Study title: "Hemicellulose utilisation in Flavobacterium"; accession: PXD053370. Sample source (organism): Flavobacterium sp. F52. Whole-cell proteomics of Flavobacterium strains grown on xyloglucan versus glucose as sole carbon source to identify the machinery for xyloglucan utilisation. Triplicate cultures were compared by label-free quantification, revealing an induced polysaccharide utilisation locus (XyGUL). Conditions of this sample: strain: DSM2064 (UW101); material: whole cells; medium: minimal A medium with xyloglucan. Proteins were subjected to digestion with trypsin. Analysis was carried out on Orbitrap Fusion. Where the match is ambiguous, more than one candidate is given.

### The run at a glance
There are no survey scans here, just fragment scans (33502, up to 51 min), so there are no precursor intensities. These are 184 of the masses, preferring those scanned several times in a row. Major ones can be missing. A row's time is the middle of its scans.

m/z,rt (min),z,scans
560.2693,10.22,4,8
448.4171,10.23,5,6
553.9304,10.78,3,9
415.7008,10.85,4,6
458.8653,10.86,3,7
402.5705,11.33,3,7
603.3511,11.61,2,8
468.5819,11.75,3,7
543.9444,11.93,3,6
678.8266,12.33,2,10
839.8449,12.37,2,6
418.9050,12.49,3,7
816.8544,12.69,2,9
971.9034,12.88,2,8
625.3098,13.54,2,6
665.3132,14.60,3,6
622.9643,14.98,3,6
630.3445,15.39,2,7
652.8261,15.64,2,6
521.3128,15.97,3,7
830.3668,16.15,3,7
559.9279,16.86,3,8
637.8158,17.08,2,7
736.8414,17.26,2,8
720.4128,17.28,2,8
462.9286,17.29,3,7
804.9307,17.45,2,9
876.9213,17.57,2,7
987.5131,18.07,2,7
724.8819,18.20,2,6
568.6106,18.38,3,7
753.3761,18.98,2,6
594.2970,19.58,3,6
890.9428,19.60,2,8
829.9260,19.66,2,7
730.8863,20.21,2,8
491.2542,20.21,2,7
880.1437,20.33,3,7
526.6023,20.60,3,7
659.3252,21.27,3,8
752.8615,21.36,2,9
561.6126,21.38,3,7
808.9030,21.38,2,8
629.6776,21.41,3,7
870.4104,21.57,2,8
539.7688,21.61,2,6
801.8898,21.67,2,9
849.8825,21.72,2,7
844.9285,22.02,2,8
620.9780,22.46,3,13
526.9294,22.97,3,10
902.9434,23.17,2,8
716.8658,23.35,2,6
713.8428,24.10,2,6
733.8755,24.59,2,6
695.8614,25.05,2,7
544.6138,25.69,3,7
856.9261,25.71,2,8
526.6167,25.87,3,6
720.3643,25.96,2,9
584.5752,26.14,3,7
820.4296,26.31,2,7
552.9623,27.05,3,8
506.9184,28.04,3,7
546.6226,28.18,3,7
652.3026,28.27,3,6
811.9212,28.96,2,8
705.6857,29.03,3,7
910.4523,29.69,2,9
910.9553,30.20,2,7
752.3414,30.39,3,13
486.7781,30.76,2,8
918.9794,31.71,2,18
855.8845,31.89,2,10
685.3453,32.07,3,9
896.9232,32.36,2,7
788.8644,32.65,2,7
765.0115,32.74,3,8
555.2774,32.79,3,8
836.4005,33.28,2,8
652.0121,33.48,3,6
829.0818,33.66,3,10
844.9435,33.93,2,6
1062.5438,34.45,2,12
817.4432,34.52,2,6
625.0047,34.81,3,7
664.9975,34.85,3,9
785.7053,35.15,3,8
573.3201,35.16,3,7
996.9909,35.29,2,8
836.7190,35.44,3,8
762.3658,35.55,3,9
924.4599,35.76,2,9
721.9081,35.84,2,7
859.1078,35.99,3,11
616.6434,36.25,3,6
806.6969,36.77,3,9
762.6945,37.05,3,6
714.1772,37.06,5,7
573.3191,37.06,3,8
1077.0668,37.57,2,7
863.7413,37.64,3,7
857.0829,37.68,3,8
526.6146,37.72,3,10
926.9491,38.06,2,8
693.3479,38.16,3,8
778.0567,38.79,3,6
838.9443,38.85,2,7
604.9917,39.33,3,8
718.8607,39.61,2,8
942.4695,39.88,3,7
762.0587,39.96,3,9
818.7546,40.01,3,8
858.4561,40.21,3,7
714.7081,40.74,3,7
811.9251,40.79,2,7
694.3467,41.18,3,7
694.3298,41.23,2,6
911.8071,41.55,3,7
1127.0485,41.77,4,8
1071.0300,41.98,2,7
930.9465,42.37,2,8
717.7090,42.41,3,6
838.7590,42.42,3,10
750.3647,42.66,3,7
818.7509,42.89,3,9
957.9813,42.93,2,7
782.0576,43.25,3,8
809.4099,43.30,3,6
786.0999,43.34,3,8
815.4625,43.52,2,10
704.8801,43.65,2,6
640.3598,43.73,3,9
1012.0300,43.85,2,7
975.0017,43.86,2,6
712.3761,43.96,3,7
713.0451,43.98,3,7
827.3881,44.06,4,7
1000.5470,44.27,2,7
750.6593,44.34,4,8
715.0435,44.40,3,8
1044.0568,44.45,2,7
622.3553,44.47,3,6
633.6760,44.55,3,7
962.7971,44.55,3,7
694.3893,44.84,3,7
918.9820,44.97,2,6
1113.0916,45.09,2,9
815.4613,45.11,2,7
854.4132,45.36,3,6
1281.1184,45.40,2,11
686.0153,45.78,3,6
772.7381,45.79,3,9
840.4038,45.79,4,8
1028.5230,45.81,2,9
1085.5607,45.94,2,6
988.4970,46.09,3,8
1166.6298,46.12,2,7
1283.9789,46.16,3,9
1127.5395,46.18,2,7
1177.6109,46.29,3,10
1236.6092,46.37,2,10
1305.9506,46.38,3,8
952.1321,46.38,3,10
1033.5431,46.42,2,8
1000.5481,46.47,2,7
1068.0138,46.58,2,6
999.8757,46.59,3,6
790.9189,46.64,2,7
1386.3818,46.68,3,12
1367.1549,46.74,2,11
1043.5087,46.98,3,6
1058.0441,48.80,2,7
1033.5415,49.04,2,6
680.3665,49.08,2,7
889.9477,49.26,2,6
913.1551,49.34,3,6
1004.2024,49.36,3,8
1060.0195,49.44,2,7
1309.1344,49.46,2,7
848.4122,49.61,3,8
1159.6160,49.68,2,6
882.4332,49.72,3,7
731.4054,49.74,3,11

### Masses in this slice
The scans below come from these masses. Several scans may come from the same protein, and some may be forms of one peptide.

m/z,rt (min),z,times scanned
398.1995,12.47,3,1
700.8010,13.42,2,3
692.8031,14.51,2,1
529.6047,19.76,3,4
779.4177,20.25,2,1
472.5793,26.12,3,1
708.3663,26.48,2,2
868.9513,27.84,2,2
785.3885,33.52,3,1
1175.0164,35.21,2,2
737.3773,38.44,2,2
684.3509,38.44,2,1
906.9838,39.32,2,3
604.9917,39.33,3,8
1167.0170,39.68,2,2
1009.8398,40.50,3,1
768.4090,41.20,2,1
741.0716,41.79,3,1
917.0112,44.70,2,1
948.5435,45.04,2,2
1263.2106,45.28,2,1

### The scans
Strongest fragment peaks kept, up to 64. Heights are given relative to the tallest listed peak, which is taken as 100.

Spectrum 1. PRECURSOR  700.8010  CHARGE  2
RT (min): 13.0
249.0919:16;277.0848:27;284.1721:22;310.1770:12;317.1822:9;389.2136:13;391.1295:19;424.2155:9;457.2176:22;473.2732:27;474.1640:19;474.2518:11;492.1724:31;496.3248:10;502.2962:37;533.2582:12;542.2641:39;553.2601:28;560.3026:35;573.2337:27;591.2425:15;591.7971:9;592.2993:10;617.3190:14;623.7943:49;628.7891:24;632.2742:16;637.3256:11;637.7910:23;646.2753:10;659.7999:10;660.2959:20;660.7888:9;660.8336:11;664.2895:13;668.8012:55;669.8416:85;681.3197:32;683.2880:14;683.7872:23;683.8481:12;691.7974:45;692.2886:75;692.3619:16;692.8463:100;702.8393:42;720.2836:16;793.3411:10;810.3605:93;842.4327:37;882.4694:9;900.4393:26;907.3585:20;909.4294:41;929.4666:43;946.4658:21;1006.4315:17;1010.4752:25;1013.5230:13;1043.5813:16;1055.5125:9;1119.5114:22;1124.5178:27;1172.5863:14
Fragment ions:
310.1770  y2 +YK
424.2155  y3 +N
553.2601  y4 +E
681.3197  y5 +Q
810.3605  y6 +E
909.4294  y7 +V
1010.4752  y8 +T
1124.5178  y9 +N
277.0848  b2 +M(+15.99)E
391.1295  b3 +N
492.1724  b4 +T
591.2425  b5 +V
720.2836  b6 +E
664.2895  y5-NH3
793.3411  y6-NH3
474.1640  b4-H2O
573.2337  b5-H2O
249.0919  a2
668.8012  p-CH4SO(2+)
691.7974  p-H2O(2+)
692.2886  p-NH3(2+)
Proposed sequence: M(+15.99)ENTVEQENYK, 99%
Another precursor seems to contribute: KTSGVSPQDIQNK [z=2] - b3 317.1822, y3 389.2136, b5 473.2732, y4 502.2962, b6 560.3026, y5 617.3190, y7 842.4327, b9 900.4393, y8 929.4666, b10 1013.5230, y11 1172.5863

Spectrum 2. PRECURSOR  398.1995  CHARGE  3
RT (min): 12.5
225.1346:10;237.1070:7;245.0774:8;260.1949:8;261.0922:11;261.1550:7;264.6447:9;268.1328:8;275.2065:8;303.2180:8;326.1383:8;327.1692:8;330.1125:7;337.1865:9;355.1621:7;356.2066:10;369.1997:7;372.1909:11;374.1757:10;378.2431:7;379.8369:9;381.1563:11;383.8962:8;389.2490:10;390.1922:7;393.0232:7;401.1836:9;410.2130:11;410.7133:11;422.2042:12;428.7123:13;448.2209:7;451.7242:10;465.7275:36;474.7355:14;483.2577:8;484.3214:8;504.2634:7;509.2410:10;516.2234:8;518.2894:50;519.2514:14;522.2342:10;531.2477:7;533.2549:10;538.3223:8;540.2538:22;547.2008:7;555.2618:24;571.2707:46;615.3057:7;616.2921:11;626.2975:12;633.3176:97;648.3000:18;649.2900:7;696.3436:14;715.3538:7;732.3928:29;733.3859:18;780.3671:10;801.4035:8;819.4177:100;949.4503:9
Fragment ions:
275.2065  y2 +KK
389.2490  y3 +N
518.2894  y4 +E
633.3176  y5 +D
732.3928  y6 +V
819.4177  y7 +S
410.2130  y7(2+)
474.7355  y8(2+) +E
540.2538  y9(2+) +M
374.1757  b3 +LME
615.3057  y5-H2O
616.2921  y5-NH3
715.3538  y6-NH3
801.4035  y7-H2O
465.7275  y8-H2O(2+)
531.2477  y9-H2O(2+)
245.0774  internal DE
410.7133  y7(2+) 13C
Proposed sequence: LMESVDENKK, 99%

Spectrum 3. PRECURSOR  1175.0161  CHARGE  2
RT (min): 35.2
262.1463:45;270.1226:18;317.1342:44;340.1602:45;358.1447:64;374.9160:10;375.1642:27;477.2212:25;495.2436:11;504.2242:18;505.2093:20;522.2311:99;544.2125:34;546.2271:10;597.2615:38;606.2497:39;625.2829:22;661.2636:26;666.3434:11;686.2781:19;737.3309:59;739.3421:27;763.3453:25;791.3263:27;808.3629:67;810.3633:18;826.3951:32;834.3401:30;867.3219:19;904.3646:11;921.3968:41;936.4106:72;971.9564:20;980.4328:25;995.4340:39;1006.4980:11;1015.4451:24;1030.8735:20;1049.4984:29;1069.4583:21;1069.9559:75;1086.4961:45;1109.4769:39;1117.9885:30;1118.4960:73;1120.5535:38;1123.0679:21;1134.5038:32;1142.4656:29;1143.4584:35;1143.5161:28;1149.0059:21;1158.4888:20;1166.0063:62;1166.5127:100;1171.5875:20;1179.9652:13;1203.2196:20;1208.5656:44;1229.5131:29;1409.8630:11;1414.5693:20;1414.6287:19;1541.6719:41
Fragment ions:
995.4340  y9
1142.4656  y10 +M(+15.99)
1229.5131  y11 +S
1541.6719  y14 +QIA
1069.4583  y19(2+)
1117.9885  y20(2+) +P
375.1642  b3 +NPY
522.2311  b4 +F
737.3309  b6 +TN
808.3629  b7 +A
936.4106  b8 +Q
1049.4984  b9 +I
1120.5535  b10 +A
834.3401  y7-NH3
1109.4769  y20-NH3(2+)
358.1447  b3-NH3
504.2242  b4-H2O
505.2093  b4-NH3
606.2497  b5-NH3
791.3263  b7-NH3
1166.0063  p-H2O(2+)
1166.5127  p-NH3(2+)
1118.4960  y20(2+) 13C
Proposed sequence: NPYFTNAQIASM(+15.99)GSGTNWMDK, 95%

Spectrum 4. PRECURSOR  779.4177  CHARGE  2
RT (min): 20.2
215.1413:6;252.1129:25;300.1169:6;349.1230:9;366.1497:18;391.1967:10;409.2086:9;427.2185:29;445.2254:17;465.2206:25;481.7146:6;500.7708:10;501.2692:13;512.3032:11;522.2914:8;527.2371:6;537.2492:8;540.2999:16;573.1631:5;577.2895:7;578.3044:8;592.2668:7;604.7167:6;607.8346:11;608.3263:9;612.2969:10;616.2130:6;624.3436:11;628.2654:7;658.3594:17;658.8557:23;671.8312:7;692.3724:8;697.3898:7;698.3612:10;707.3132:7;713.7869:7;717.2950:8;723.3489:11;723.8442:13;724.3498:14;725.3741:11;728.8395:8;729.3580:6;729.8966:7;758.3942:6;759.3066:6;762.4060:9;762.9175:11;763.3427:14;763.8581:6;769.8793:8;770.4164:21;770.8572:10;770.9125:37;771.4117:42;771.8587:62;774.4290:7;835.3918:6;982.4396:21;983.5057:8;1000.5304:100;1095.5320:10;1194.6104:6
Fragment ions:
774.4290  y6
1000.5304  y8 +PE
500.7708  y8(2+)
607.8346  y10(2+) +TL
658.3594  y11(2+) +T
445.2254  b4
983.5057  y8-NH3
427.2185  b4-H2O
540.2999  b5-H2O
215.1413  a2
770.4164  p-H2O(2+)
770.9125  p-NH3(2+)
612.2969  internal PEKEQ
658.8557  y11(2+) 13C
771.4117  p-NH3(2+) 13C
Proposed sequence: EITTLPEKEQIEK, 90%
Another precursor seems to contribute: NHNVIFENSAEASK [z=2] - b3 366.1497, b4 465.2206, b5 578.3044, b6 725.3741, y10 1095.5320

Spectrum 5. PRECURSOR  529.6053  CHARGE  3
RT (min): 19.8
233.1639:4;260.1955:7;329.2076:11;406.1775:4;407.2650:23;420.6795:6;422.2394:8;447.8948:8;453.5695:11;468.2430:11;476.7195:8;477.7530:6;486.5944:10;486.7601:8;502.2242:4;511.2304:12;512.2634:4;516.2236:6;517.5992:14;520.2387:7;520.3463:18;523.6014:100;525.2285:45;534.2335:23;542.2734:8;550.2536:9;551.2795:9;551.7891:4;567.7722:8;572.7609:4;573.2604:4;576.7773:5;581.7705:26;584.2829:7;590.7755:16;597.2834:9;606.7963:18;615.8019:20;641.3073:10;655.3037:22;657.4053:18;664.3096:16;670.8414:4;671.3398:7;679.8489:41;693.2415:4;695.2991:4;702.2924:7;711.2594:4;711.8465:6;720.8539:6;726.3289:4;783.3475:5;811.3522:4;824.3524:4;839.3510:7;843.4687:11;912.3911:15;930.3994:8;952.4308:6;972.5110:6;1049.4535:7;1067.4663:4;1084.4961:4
Fragment ions:
260.1955  y2 +IK
407.2650  y3 +F
520.3463  y4 +I
657.4053  y5 +H
329.2076  y5(2+)
843.4687  y7 +GE
422.2394  y7(2+)
972.5110  y8 +E
486.7601  y8(2+)
551.2795  y9(2+) +E
615.8019  y10(2+) +E
679.8489  y11(2+) +K
453.5695  y11(3+)
486.5944  y12(3+) +V
930.3994  b8
1067.4663  b9 +H
534.2335  b9(2+)
590.7755  b10(2+) +I
664.3096  b11(2+) +F
720.8539  b12(2+) +I
477.7530  y8-H2O(2+)
542.2734  y9-H2O(2+)
606.7963  y10-H2O(2+)
670.8414  y11-H2O(2+)
671.3398  y11-NH3(2+)
468.2430  b4-H2O
597.2834  b5-H2O
726.3289  b6-H2O
783.3475  b7-H2O
912.3911  b8-H2O
1049.4535  b9-H2O
525.2285  b9-H2O(2+)
581.7705  b10-H2O(2+)
655.3037  b11-H2O(2+)
711.8465  b12-H2O(2+)
523.6014  p-H2O(3+)
Proposed sequence: EVKEEEGEHIFIK, 95%

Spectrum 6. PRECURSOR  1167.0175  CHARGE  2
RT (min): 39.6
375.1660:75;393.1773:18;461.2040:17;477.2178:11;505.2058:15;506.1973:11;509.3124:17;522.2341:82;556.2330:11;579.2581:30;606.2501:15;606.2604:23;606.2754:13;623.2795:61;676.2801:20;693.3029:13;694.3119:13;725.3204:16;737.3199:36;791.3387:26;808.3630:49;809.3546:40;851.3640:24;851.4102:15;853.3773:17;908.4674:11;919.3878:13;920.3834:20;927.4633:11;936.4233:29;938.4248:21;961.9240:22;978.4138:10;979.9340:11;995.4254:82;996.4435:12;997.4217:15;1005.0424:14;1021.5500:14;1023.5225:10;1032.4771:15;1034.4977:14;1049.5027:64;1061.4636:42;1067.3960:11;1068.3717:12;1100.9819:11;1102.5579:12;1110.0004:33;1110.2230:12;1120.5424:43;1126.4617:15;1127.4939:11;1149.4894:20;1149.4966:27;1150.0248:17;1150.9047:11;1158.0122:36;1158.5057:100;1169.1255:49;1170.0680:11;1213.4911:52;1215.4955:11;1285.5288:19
Relative to scan 3, the neutral mass is about 16.00 Da lighter. The peaks in common include that scan's b3, b4, b6, b7, b8, b9, b10 and y9. Shifted by that mass, divided by the ion's charge: scan 3's y10 to 1126.4617, y11 to 1213.4911, y19(2+) to 1061.4636, y20(2+) to 1110.0004.
Fragment ions:
393.1773  y3 +MDK
579.2581  y4 +W
693.3029  y5 +N
851.3640  y7 +GT
995.4254  y9 +GS
1126.4617  y10 +M
1213.4911  y11 +S
979.9340  y18(2+)
1061.4636  y19(2+) +Y
1110.0004  y20(2+) +P
375.1660  b3 +NPY
522.2341  b4 +F
623.2795  b5 +T
737.3199  b6 +N
808.3630  b7 +A
936.4233  b8 +Q
1049.5027  b9 +I
1120.5424  b10 +A
676.2801  y5-NH3
920.3834  y8-H2O
978.4138  y9-NH3
1100.9819  y20-H2O(2+)
505.2058  b4-NH3
606.2604  b5-NH3
791.3387  b7-NH3
919.3878  b8-NH3
1032.4771  b9-NH3
1158.0122  p-H2O(2+)
1158.5057  p-NH3(2+)
Proposed sequence: NPYFTNAQIASMGSGTNWMDK, 99%

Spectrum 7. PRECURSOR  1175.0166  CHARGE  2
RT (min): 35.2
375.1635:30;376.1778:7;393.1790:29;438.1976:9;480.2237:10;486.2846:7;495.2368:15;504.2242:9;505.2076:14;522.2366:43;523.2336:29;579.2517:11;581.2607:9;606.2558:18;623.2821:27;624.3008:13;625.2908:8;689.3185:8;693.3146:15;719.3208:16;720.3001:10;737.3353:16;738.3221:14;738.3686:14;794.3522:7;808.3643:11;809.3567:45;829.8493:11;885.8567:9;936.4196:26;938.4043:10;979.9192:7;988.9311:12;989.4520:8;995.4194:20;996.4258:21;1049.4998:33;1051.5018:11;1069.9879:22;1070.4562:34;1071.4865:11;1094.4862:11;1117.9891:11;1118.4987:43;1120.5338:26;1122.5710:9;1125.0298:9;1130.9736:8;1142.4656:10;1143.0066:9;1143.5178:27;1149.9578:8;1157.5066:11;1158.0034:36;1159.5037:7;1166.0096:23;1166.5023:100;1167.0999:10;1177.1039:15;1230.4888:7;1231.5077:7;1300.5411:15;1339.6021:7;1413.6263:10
Same precursor as scan 3 and at about the same time. The peaks in common include that scan's b6, b7, b8, b9, b10, y9, y10 and y20(2+).
Fragment ions:
393.1790  y3 +MDK
579.2517  y4 +W
693.3146  y5 +N
794.3522  y6 +T
938.4043  y8 +SG
995.4194  y9 +G
1142.4656  y10 +M(+15.99)
1300.5411  y12 +AS
1413.6263  y13 +I
1117.9891  y20(2+)
375.1635  b3 +NPY
522.2366  b4 +F
623.2821  b5 +T
737.3353  b6 +N
808.3643  b7 +A
936.4196  b8 +Q
1049.4998  b9 +I
1120.5338  b10 +A
504.2242  b4-H2O
505.2076  b4-NH3
606.2558  b5-NH3
719.3208  b6-H2O
720.3001  b6-NH3
1166.0096  p-H2O(2+)
1166.5023  p-NH3(2+)
996.4258  y9 13C
Proposed sequence: NPYFTNAQIASM(+15.99)GSGTNWMDK, 99%

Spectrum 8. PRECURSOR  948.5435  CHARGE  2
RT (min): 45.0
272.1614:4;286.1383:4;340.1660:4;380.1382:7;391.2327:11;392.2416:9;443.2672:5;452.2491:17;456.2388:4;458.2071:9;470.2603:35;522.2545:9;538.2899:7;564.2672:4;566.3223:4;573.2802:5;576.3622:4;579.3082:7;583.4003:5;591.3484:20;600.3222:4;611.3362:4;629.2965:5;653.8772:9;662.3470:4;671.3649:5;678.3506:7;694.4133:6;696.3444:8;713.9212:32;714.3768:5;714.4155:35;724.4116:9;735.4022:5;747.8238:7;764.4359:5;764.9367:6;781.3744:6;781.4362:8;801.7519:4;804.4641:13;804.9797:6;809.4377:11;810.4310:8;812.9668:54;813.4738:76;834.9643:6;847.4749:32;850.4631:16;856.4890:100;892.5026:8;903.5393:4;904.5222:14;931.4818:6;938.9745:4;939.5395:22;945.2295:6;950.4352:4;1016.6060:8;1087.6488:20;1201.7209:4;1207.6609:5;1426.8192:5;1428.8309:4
Fragment ions:
391.2327  y3 +FPK
591.3484  y5 +SI
903.5393  y8 +QAL
1016.6060  y9 +I
1087.6488  y10 +A
1426.8192  y13 +PEI
713.9212  y13(2+)
764.4359  y14(2+) +T
812.9668  y15(2+) +P
856.4890  y16(2+) +S
272.1614  b3 +LAS
470.2603  b5 +PT
696.3444  b7 +PE
809.4377  b8 +I
804.4641  y15-NH3(2+)
847.4749  y16-H2O(2+)
452.2491  b5-H2O
678.3506  b7-H2O
939.5395  p-H2O(2+)
286.1383  internal SPT
538.2899  internal PTPEI
764.9367  y14(2+) 13C
813.4738  y15(2+) 13C
Proposed sequence: LASPTPEIAIQALSIFPK, 99%

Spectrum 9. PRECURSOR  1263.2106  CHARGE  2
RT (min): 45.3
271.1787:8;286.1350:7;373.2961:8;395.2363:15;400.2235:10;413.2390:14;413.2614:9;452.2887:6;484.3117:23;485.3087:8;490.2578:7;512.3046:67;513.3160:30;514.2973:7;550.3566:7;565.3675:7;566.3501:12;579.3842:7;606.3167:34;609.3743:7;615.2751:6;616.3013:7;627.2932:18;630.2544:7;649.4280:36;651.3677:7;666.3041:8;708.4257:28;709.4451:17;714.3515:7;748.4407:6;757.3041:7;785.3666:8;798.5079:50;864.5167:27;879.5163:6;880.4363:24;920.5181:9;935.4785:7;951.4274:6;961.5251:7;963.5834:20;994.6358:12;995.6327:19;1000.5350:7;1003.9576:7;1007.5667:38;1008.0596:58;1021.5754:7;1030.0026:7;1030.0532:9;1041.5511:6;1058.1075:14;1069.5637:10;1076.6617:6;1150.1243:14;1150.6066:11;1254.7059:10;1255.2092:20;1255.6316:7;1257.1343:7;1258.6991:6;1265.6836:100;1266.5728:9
Fragment ions:
606.3167  y6
1007.5667  y21(2+)
1150.1243  y24(2+) +GEV
413.2390  b4
512.3046  b5 +V
708.4257  b7 +PV
864.5167  b9 +GV
963.5834  b10 +V
1076.6617  b11 +L
484.3117  a5
1254.7059  p-NH3(2+)
565.3675  internal PVGVVL
1008.0596  y21(2+) 13C
1255.2092  p-NH3(2+) 13C
Proposed sequence: LIGEVPVGVVLSGGLDTSLISSVASR, 90%

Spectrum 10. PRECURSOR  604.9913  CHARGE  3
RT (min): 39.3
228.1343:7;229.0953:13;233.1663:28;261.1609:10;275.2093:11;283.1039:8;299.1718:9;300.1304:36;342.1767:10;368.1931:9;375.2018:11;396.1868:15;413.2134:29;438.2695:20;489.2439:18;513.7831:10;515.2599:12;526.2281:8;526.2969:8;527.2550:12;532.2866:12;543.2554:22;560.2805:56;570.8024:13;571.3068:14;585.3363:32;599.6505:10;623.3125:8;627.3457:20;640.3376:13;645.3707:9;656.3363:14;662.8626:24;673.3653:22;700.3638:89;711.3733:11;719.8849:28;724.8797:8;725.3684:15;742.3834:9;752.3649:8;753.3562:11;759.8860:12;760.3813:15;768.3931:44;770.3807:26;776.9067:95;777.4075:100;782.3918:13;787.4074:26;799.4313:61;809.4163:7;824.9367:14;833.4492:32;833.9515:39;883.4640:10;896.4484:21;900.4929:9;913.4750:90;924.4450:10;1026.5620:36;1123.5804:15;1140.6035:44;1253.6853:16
Fragment ions:
275.2093  y2 +KK
438.2695  y3 +Y
585.3363  y4 +F
700.3638  y5 +D
799.4313  y6 +V
913.4750  y7 +N
1026.5620  y8 +L
513.7831  y8(2+)
1140.6035  y9 +N
570.8024  y9(2+)
1253.6853  y10 +L
627.3457  y10(2+)
662.8626  y11(2+) +A
719.8849  y12(2+) +N
776.9067  y13(2+) +N
833.4492  y14(2+) +L
261.1609  b2 +FL
375.2018  b3 +N
489.2439  b4 +N
560.2805  b5 +A
673.3653  b6 +L
787.4074  b7 +N
900.4929  b8 +L
342.1767  y5-NH3(2+)
896.4484  y7-NH3
1123.5804  y9-NH3
711.3733  y12-NH3(2+)
768.3931  y13-NH3(2+)
543.2554  b5-NH3
656.3363  b6-NH3
770.3807  b7-NH3
883.4640  b8-NH3
233.1663  a2
532.2866  a5
645.3707  a6
228.1343  internal LN
299.1718  internal NAL
300.1304  internal NNA
413.2134  internal LNNA
571.3068  y9(2+) 13C
777.4075  y13(2+) 13C
833.9515  y14(2+) 13C
Proposed sequence: FLNNALNLNVDFYKK, 99%

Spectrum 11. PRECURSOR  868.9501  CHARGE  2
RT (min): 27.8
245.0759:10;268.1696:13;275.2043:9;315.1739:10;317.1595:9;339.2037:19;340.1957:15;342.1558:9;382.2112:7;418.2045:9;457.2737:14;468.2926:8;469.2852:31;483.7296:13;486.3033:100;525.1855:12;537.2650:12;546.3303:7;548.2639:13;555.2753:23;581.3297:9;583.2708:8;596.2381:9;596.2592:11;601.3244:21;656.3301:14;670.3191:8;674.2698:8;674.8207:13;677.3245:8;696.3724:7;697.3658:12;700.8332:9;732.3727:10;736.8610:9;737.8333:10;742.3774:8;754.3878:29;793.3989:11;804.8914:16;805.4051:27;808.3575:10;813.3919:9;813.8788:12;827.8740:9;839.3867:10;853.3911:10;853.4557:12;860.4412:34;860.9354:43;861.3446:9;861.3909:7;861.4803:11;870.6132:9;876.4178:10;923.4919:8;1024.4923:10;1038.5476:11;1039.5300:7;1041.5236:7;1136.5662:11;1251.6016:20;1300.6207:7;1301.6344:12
Fragment ions:
275.2043  y2 +KK
486.3033  y4 +PN
601.3244  y5 +D
656.3301  b6
483.7296  b8(2+) +FY
1136.5662  b10 +GL
1251.6016  b11 +D
674.8207  b12(2+) +P
754.3878  y7-NH3
860.4412  p-NH3(2+)
340.1957  internal PNK
860.9354  p-NH3(2+) 13C
Proposed sequence: RDEAIAFYGLDPNKK, 90%
From: UDP-N-acetylglucosamine--N-acetylmuramyl-(pentapeptide) pyrophosphoryl-undecaprenol N-acetylglucosamine transferase (murG, A0A444W1I2, Flavobacterium anhuiense)

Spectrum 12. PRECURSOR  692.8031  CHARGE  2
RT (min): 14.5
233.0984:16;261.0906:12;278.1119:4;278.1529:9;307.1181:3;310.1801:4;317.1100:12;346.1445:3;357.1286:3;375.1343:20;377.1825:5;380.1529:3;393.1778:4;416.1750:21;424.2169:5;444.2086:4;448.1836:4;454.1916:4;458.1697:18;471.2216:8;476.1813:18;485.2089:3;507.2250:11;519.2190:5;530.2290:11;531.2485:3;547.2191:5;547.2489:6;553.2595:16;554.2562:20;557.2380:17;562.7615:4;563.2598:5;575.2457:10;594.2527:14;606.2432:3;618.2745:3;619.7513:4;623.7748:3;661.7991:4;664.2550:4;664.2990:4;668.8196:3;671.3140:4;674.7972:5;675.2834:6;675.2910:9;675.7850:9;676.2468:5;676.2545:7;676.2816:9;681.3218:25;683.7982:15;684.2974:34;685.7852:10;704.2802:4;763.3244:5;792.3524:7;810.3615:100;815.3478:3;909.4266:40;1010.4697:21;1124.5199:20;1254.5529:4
Against scan 1, the neutral mass is about 16.00 Da lighter. Recurring here: scan 1's y2, y3, y4, y5, y6, y7, y8 and y9. Moved by the same mass: that scan's b2 to 261.0906, b3 to 375.1343, b4 to 476.1813, b5 to 575.2457, b6 to 704.2802.
Fragment ions:
310.1801  y2 +YK
424.2169  y3 +N
553.2595  y4 +E
681.3218  y5 +Q
810.3615  y6 +E
909.4266  y7 +V
1010.4697  y8 +T
1124.5199  y9 +N
562.7615  y9(2+)
261.0906  b2 +ME
375.1343  b3 +N
476.1813  b4 +T
575.2457  b5 +V
704.2802  b6 +E
664.2990  y5-NH3
792.3524  y6-H2O
554.2562  y9-NH3(2+)
618.2745  y10-H2O(2+)
357.1286  b3-H2O
458.1697  b4-H2O
557.2380  b5-H2O
233.0984  a2
448.1836  a4
547.2489  a5
683.7982  p-H2O(2+)
684.2974  p-NH3(2+)
278.1119  internal NY
444.2086  internal ENTV
563.2598  y9(2+) 13C
Proposed sequence: MENTVEQENYK, 99%

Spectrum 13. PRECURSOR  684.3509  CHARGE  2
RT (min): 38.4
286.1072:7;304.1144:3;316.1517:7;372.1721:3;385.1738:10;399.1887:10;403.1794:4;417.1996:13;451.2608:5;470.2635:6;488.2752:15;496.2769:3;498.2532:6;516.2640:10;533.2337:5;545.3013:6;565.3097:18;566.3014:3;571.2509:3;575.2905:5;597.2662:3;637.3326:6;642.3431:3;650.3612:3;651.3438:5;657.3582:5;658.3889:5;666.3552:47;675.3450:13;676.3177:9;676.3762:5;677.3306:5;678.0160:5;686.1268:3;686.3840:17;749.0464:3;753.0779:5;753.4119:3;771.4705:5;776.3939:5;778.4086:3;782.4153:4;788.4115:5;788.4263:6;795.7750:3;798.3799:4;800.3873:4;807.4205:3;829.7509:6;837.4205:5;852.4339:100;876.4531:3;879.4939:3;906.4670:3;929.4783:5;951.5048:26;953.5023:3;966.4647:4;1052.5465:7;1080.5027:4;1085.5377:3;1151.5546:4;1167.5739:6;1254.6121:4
Fragment ions:
451.2608  y3 +YIR
565.3097  y4 +N
666.3552  y5 +T
852.4339  y6 +W
951.5048  y7 +V
1052.5465  y8 +T
1167.5739  y9 +D
1254.6121  y10 +S
316.1517  b3 +LSD
417.1996  b4 +T
516.2640  b5 +V
1080.5027  b9
575.2905  y9-H2O(2+)
399.1887  b4-H2O
498.2532  b5-H2O
675.3450  p-H2O(2+)
304.1144  internal SDT
403.1794  internal SDTV
Proposed sequence: LSDTVWTNYIR, 99%

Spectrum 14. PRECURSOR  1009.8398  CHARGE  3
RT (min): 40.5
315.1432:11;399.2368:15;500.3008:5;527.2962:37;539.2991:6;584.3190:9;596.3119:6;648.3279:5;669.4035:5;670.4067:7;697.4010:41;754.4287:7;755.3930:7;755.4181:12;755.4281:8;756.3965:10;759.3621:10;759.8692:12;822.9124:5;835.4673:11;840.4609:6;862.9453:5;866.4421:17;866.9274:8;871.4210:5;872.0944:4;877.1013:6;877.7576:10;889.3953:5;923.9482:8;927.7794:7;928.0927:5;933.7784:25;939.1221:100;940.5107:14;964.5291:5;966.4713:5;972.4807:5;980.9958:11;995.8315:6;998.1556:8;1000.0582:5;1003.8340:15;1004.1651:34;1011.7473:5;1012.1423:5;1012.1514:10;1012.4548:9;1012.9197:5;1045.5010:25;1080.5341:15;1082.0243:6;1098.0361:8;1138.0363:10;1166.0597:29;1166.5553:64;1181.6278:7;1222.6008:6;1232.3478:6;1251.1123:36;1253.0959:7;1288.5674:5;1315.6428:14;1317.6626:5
Fragment ions:
835.4673  y7
964.5291  y8 +E
822.9124  y14(2+)
866.4421  y15(2+) +S
923.9482  y16(2+) +D
1080.5341  y19(2+) +AEI
1166.0597  y21(2+) +GN
1222.6008  y22(2+) +I
1251.1123  y23(2+) +G
877.1013  y24(3+) +Q
939.1221  y25(3+) +W
399.2368  b3 +LVW
527.2962  b4 +Q
584.3190  b5 +G
697.4010  b6 +I
754.4287  b7 +G
1181.6278  b11
756.3965  b14(2+) +DSK
669.4035  a6
1003.8340  p-H2O(3+)
1004.1651  p-NH3(3+)
1166.5553  y21(2+) 13C
Proposed sequence: LVWQGIGNAEIDSKPDNPEEFINNSIK, 90%

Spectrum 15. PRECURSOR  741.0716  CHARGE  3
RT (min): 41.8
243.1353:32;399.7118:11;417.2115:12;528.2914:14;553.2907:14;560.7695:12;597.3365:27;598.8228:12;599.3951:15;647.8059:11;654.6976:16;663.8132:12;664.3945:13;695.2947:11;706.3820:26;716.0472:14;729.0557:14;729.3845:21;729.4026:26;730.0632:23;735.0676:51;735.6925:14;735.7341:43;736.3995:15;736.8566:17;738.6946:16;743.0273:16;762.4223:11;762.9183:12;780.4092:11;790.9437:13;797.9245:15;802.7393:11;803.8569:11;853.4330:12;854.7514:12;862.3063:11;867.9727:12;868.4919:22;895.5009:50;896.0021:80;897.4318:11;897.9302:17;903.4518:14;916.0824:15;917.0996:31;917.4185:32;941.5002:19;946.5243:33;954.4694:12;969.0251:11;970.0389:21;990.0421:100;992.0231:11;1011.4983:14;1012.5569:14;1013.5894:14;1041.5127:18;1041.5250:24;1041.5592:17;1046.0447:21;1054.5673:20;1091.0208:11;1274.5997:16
Fragment ions:
598.8228  y11(2+)
762.4223  y14(2+) +LIT
896.0021  y17(2+) +GPL
946.5243  y18(2+) +T
990.0421  y19(2+) +S
1054.5673  y20(2+) +E
243.1353  b2 +LE
1041.5592  y10-H2O
1046.0447  y20-NH3(2+)
735.0676  p-H2O(3+)
762.9183  y14(2+) 13C
Proposed sequence: LESTGPLLITHWGMSGPAILK, 90%
From: Monomeric sarcosine oxidase (soxA, A0AAC9CYN2, Flavobacterium anhuiense)

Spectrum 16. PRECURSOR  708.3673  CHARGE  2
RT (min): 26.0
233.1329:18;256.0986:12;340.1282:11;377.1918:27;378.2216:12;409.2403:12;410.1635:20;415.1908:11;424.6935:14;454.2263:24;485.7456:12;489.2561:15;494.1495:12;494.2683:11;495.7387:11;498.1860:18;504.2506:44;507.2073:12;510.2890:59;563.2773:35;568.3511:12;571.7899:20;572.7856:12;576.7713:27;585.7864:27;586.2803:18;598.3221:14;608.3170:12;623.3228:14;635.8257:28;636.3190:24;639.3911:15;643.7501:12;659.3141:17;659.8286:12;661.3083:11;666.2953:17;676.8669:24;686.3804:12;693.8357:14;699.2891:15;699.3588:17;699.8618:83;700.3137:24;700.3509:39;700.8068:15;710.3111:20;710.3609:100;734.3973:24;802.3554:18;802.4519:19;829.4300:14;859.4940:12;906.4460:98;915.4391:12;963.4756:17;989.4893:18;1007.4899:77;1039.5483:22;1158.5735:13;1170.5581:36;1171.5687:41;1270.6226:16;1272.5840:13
Fragment ions:
409.2403  y3 +YVK
510.2890  y4 +T
1039.5483  y9
598.3221  y10(2+) +R
377.1918  b3 +YGR
734.3973  b6 +PIF
906.4460  b8 +GD
1007.4899  b9 +T
504.2506  b9(2+)
1170.5581  b10 +Y
585.7864  b10(2+)
989.4893  b9-H2O
495.7387  b9-NH3(2+)
576.7713  b10-H2O(2+)
699.3588  p-H2O(2+)
699.8618  p-NH3(2+)
1171.5687  b10 13C
Proposed sequence: YGRPIFGDTYVK, 99%

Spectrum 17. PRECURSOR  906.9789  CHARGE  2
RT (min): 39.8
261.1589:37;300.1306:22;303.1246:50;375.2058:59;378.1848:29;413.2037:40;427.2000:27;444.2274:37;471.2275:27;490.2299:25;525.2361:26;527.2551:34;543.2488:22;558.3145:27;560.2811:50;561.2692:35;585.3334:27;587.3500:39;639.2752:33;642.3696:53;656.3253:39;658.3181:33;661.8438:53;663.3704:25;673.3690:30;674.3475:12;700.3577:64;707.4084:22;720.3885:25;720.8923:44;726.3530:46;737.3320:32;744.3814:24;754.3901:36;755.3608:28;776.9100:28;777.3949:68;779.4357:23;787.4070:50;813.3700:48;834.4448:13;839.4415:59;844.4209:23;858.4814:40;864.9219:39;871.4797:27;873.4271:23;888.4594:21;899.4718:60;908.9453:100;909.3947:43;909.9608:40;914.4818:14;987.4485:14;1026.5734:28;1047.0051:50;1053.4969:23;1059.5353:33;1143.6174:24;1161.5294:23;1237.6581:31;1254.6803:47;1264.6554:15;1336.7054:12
Same neutral mass as scan 10, in a different charge state and at about the same time. Recurring here: scan 10's b3, b5, b6, b7, y4, y5, y8 and y13(2+).
Fragment ions:
585.3334  y4
700.3577  y5 +D
1026.5734  y8 +LNV
776.9100  y13(2+)
261.1589  b2 +FL
375.2058  b3 +N
560.2811  b5 +NA
673.3690  b6 +L
787.4070  b7 +N
471.2275  b4-H2O
543.2488  b5-NH3
Proposed sequence: FLNNALNLNVDFYKK, 99%

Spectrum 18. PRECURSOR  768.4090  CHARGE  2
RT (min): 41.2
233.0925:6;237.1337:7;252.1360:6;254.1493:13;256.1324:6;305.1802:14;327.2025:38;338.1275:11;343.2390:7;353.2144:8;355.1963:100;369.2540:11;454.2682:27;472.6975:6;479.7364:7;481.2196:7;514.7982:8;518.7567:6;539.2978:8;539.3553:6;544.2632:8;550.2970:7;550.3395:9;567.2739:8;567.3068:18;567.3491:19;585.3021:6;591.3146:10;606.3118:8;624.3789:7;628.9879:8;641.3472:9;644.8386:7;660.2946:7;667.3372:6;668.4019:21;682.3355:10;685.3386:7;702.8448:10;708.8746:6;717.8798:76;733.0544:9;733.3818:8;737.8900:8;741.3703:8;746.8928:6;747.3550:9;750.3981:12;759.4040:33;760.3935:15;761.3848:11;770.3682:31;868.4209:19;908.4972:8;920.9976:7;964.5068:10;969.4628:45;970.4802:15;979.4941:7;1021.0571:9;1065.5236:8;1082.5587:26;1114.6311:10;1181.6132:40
Fragment ions:
305.1802  y3 +TGK
567.3068  y5 +YV
682.3355  y6 +D
868.4209  y7 +W
969.4628  y8 +T
1082.5587  y9 +L
1181.6132  y10 +V
591.3146  y10(2+)
717.8798  y13(2+) +PGV
256.1324  b3 +TPG
355.1963  b4 +V
454.2682  b5 +V
567.3491  b6 +L
668.4019  b7 +T
550.2970  y5-NH3
1065.5236  y9-NH3
708.8746  y13-H2O(2+)
327.2025  a4
539.3553  a6
759.4040  p-H2O(2+)
254.1493  internal PGV
353.2144  internal PGVV
Proposed sequence: TPGVVLTWDYVTGK, 99%

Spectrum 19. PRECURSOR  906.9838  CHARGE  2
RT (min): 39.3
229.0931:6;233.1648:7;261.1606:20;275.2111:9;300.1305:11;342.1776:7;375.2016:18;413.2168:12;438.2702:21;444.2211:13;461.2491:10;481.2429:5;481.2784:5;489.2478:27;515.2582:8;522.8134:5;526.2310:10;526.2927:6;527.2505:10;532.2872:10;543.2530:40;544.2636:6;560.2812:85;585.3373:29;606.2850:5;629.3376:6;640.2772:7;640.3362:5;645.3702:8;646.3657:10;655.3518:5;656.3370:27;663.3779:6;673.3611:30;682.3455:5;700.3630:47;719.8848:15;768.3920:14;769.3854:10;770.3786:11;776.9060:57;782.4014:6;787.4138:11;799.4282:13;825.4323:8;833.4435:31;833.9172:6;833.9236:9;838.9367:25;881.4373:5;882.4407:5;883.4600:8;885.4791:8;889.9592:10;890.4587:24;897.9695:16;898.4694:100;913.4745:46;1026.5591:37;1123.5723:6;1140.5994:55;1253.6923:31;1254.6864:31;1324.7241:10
The same neutral mass as scan 10, at another charge and at about the same time. The peaks in common include that scan's y6, y7, y8, y9, y10, y12(2+), y13(2+) and y14(2+).
Fragment ions:
275.2111  y2 +KK
438.2702  y3 +Y
585.3373  y4 +F
700.3630  y5 +D
799.4282  y6 +V
913.4745  y7 +N
1026.5591  y8 +L
1140.5994  y9 +N
1253.6923  y10 +L
1324.7241  y11 +A
719.8848  y12(2+) +N
776.9060  y13(2+) +N
833.4435  y14(2+) +L
261.1606  b2 +FL
375.2016  b3 +N
489.2478  b4 +N
560.2812  b5 +A
673.3611  b6 +L
787.4138  b7 +N
833.9236  b14(2+)
682.3455  y5-H2O
782.4014  y6-NH3
1123.5723  y9-NH3
768.3920  y13-NH3(2+)
543.2530  b5-NH3
655.3518  b6-H2O
656.3370  b6-NH3
770.3786  b7-NH3
883.4600  b8-NH3
233.1648  a2
461.2491  a4
532.2872  a5
645.3702  a6
897.9695  p-H2O(2+)
898.4694  p-NH3(2+)
229.0931  internal NN
300.1305  internal NNA
342.1776  internal LNN
1254.6864  y10 13C
Proposed sequence: FLNNALNLNVDFYKK, 99%

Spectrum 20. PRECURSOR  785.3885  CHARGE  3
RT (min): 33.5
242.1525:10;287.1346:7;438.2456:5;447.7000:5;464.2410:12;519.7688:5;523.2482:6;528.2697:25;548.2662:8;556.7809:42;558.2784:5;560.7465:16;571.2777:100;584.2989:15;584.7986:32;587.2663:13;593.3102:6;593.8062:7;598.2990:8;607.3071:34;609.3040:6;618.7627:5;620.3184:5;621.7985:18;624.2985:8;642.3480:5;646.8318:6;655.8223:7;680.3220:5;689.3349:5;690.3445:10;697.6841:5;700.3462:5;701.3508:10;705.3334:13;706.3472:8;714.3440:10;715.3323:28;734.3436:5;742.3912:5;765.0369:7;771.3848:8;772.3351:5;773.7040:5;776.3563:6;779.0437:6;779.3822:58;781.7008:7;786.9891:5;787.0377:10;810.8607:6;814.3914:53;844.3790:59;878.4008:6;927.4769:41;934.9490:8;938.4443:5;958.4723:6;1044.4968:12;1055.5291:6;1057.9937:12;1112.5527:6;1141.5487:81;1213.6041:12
Fragment ions:
523.2482  y4
624.2985  y5 +T
844.3790  y7 +GY
1044.4968  y9 +SL
1141.5487  y10 +P
571.2777  y10(2+)
621.7985  y11(2+) +T
714.3440  y13(2+) +QG
715.3323  b6
814.3914  b7 +V
927.4769  b8 +L
464.2410  b8(2+)
1055.5291  b9 +Q
528.2697  b9(2+)
1112.5527  b10 +G
556.7809  b10(2+)
1213.6041  b11 +T
607.3071  b11(2+)
655.8223  b12(2+) +P
705.3334  y13-H2O(2+)
548.2662  b10-NH3(2+)
598.2990  b11-H2O(2+)
646.8318  b12-H2O(2+)
690.3445  b13-H2O(2+)
779.3822  p-H2O(3+)
287.1346  internal QGT
Proposed sequence: NIKDDEVLQGTPSLGYTDFNK, 99%
From: UDP-3-O-acylglucosamine N-acyltransferase (lpxD, A0A444VYJ1, Flavobacterium anhuiense)

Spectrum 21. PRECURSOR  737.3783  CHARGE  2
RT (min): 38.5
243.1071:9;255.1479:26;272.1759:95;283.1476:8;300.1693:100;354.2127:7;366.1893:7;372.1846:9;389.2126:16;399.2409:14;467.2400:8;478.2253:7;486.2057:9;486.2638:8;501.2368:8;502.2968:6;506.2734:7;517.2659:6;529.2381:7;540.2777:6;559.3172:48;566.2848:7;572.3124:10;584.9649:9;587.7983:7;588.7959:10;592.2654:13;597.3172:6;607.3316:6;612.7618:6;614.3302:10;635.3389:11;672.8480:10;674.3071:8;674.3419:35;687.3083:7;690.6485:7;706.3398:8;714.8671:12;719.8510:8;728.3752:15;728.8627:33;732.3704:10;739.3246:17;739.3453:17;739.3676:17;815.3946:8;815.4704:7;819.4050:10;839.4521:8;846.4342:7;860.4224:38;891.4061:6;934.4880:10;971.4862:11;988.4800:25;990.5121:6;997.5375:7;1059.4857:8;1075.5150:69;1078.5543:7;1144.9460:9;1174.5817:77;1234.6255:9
Fragment ions:
389.2126  y3 +QNK
502.2968  y4 +L
559.3172  y5 +G
674.3419  y6 +D
860.4224  y7 +W
988.4800  y8 +Q
1075.5150  y9 +S
1174.5817  y10 +V
587.7983  y10(2+)
300.1693  b2 +WI
399.2409  b3 +V
486.2638  b4 +S
614.3302  b5 +Q
372.1846  y3-NH3
272.1759  a2
728.3752  p-H2O(2+)
728.8627  p-NH3(2+)
243.1071  internal QN
Proposed sequence: WIVSQWDGLQNK, 99%

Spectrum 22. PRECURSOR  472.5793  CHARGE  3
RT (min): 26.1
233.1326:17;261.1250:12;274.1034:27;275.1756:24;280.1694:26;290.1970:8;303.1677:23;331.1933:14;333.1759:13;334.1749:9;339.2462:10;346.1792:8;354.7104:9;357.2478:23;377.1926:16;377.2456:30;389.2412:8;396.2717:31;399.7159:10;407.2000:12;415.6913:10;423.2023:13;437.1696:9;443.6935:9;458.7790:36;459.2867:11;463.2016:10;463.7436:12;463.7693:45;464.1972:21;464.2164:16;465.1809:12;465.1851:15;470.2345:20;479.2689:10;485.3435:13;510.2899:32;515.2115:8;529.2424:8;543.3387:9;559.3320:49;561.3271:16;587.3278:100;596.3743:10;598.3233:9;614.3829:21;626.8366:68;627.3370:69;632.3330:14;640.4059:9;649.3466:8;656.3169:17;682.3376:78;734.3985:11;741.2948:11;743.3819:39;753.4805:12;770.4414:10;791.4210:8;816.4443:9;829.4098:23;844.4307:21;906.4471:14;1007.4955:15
The same neutral mass as scan 16, at another charge and at about the same time. Recurring here: that scan's b3, b6, b8, b9, y4 and y10(2+).
Fragment ions:
510.2899  y4
682.3376  y6 +GD
829.4098  y7 +F
598.3233  y10(2+) +RPI
626.8366  y11(2+) +G
377.1926  b3 +YGR
587.3278  b5 +PI
734.3985  b6 +F
791.4210  b7 +G
906.4471  b8 +D
1007.4955  b9 +T
559.3320  a5
274.1034  internal GDT
437.1696  internal GDTY
627.3370  y11(2+) 13C
Proposed sequence: YGRPIFGDTYVK, 99%

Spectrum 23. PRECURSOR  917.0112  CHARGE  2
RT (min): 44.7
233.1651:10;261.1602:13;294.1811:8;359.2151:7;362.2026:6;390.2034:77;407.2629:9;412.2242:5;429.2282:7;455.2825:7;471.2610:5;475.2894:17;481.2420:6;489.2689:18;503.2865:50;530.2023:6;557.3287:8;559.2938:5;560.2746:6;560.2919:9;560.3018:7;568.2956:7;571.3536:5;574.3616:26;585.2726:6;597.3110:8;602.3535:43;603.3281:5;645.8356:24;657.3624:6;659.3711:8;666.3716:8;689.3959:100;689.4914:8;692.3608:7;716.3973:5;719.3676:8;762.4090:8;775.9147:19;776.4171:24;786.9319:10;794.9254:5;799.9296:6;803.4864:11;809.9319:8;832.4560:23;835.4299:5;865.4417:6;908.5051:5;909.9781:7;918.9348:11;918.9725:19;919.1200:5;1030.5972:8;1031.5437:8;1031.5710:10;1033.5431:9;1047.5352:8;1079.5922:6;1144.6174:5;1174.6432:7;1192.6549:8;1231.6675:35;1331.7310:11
Fragment ions:
294.1811  y2 +FK
407.2629  y3 +L
689.3959  y6 +PNA
1030.5972  y9 +DLL
1174.6432  y11 +GS
1231.6675  y12 +G
786.9319  y15(2+) +EIV
261.1602  b2 +FL
390.2034  b3 +E
503.2865  b4 +I
602.3535  b5 +V
659.3711  b6 +G
716.3973  b7 +G
1031.5437  b10 +SDL
1144.6174  b11 +L
657.3624  y13-NH3(2+)
233.1651  a2
362.2026  a3
475.2894  a4
574.3616  a5
908.5051  p-NH3(2+)
455.2825  internal LEIV
Proposed sequence: FLEIVGGSDLLPNALFK, 99%

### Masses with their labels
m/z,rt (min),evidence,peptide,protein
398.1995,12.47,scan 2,LMESVDENKK,-
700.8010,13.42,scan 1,M(+15.99)ENTVEQENYK,-
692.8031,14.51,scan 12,MENTVEQENYK,-
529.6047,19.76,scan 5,EVKEEEGEHIFIK,-
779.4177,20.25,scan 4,EITTLPEKEQIEK,-
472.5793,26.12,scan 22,YGRPIFGDTYVK,-
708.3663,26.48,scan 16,YGRPIFGDTYVK,-
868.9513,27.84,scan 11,RDEAIAFYGLDPNKK,murG
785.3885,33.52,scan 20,NIKDDEVLQGTPSLGYTDFNK,lpxD
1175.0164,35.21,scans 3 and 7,NPYFTNAQIASM(+15.99)GSGTNWMDK,-
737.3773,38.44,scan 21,WIVSQWDGLQNK,-
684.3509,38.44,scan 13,LSDTVWTNYIR,-
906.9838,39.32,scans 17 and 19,FLNNALNLNVDFYKK,-
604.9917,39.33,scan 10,FLNNALNLNVDFYKK,-
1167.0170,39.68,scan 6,NPYFTNAQIASMGSGTNWMDK,-
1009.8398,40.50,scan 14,LVWQGIGNAEIDSKPDNPEEFINNSIK,-
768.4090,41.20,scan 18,TPGVVLTWDYVTGK,-
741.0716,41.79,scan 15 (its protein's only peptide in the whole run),LESTGPLLITHWGMSGPAILK,soxA (rests on one peptide)
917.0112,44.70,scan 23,FLEIVGGSDLLPNALFK,-
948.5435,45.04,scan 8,LASPTPEIAIQALSIFPK,-
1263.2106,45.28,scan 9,LIGEVPVGVVLSGGLDTSLISSVASR,-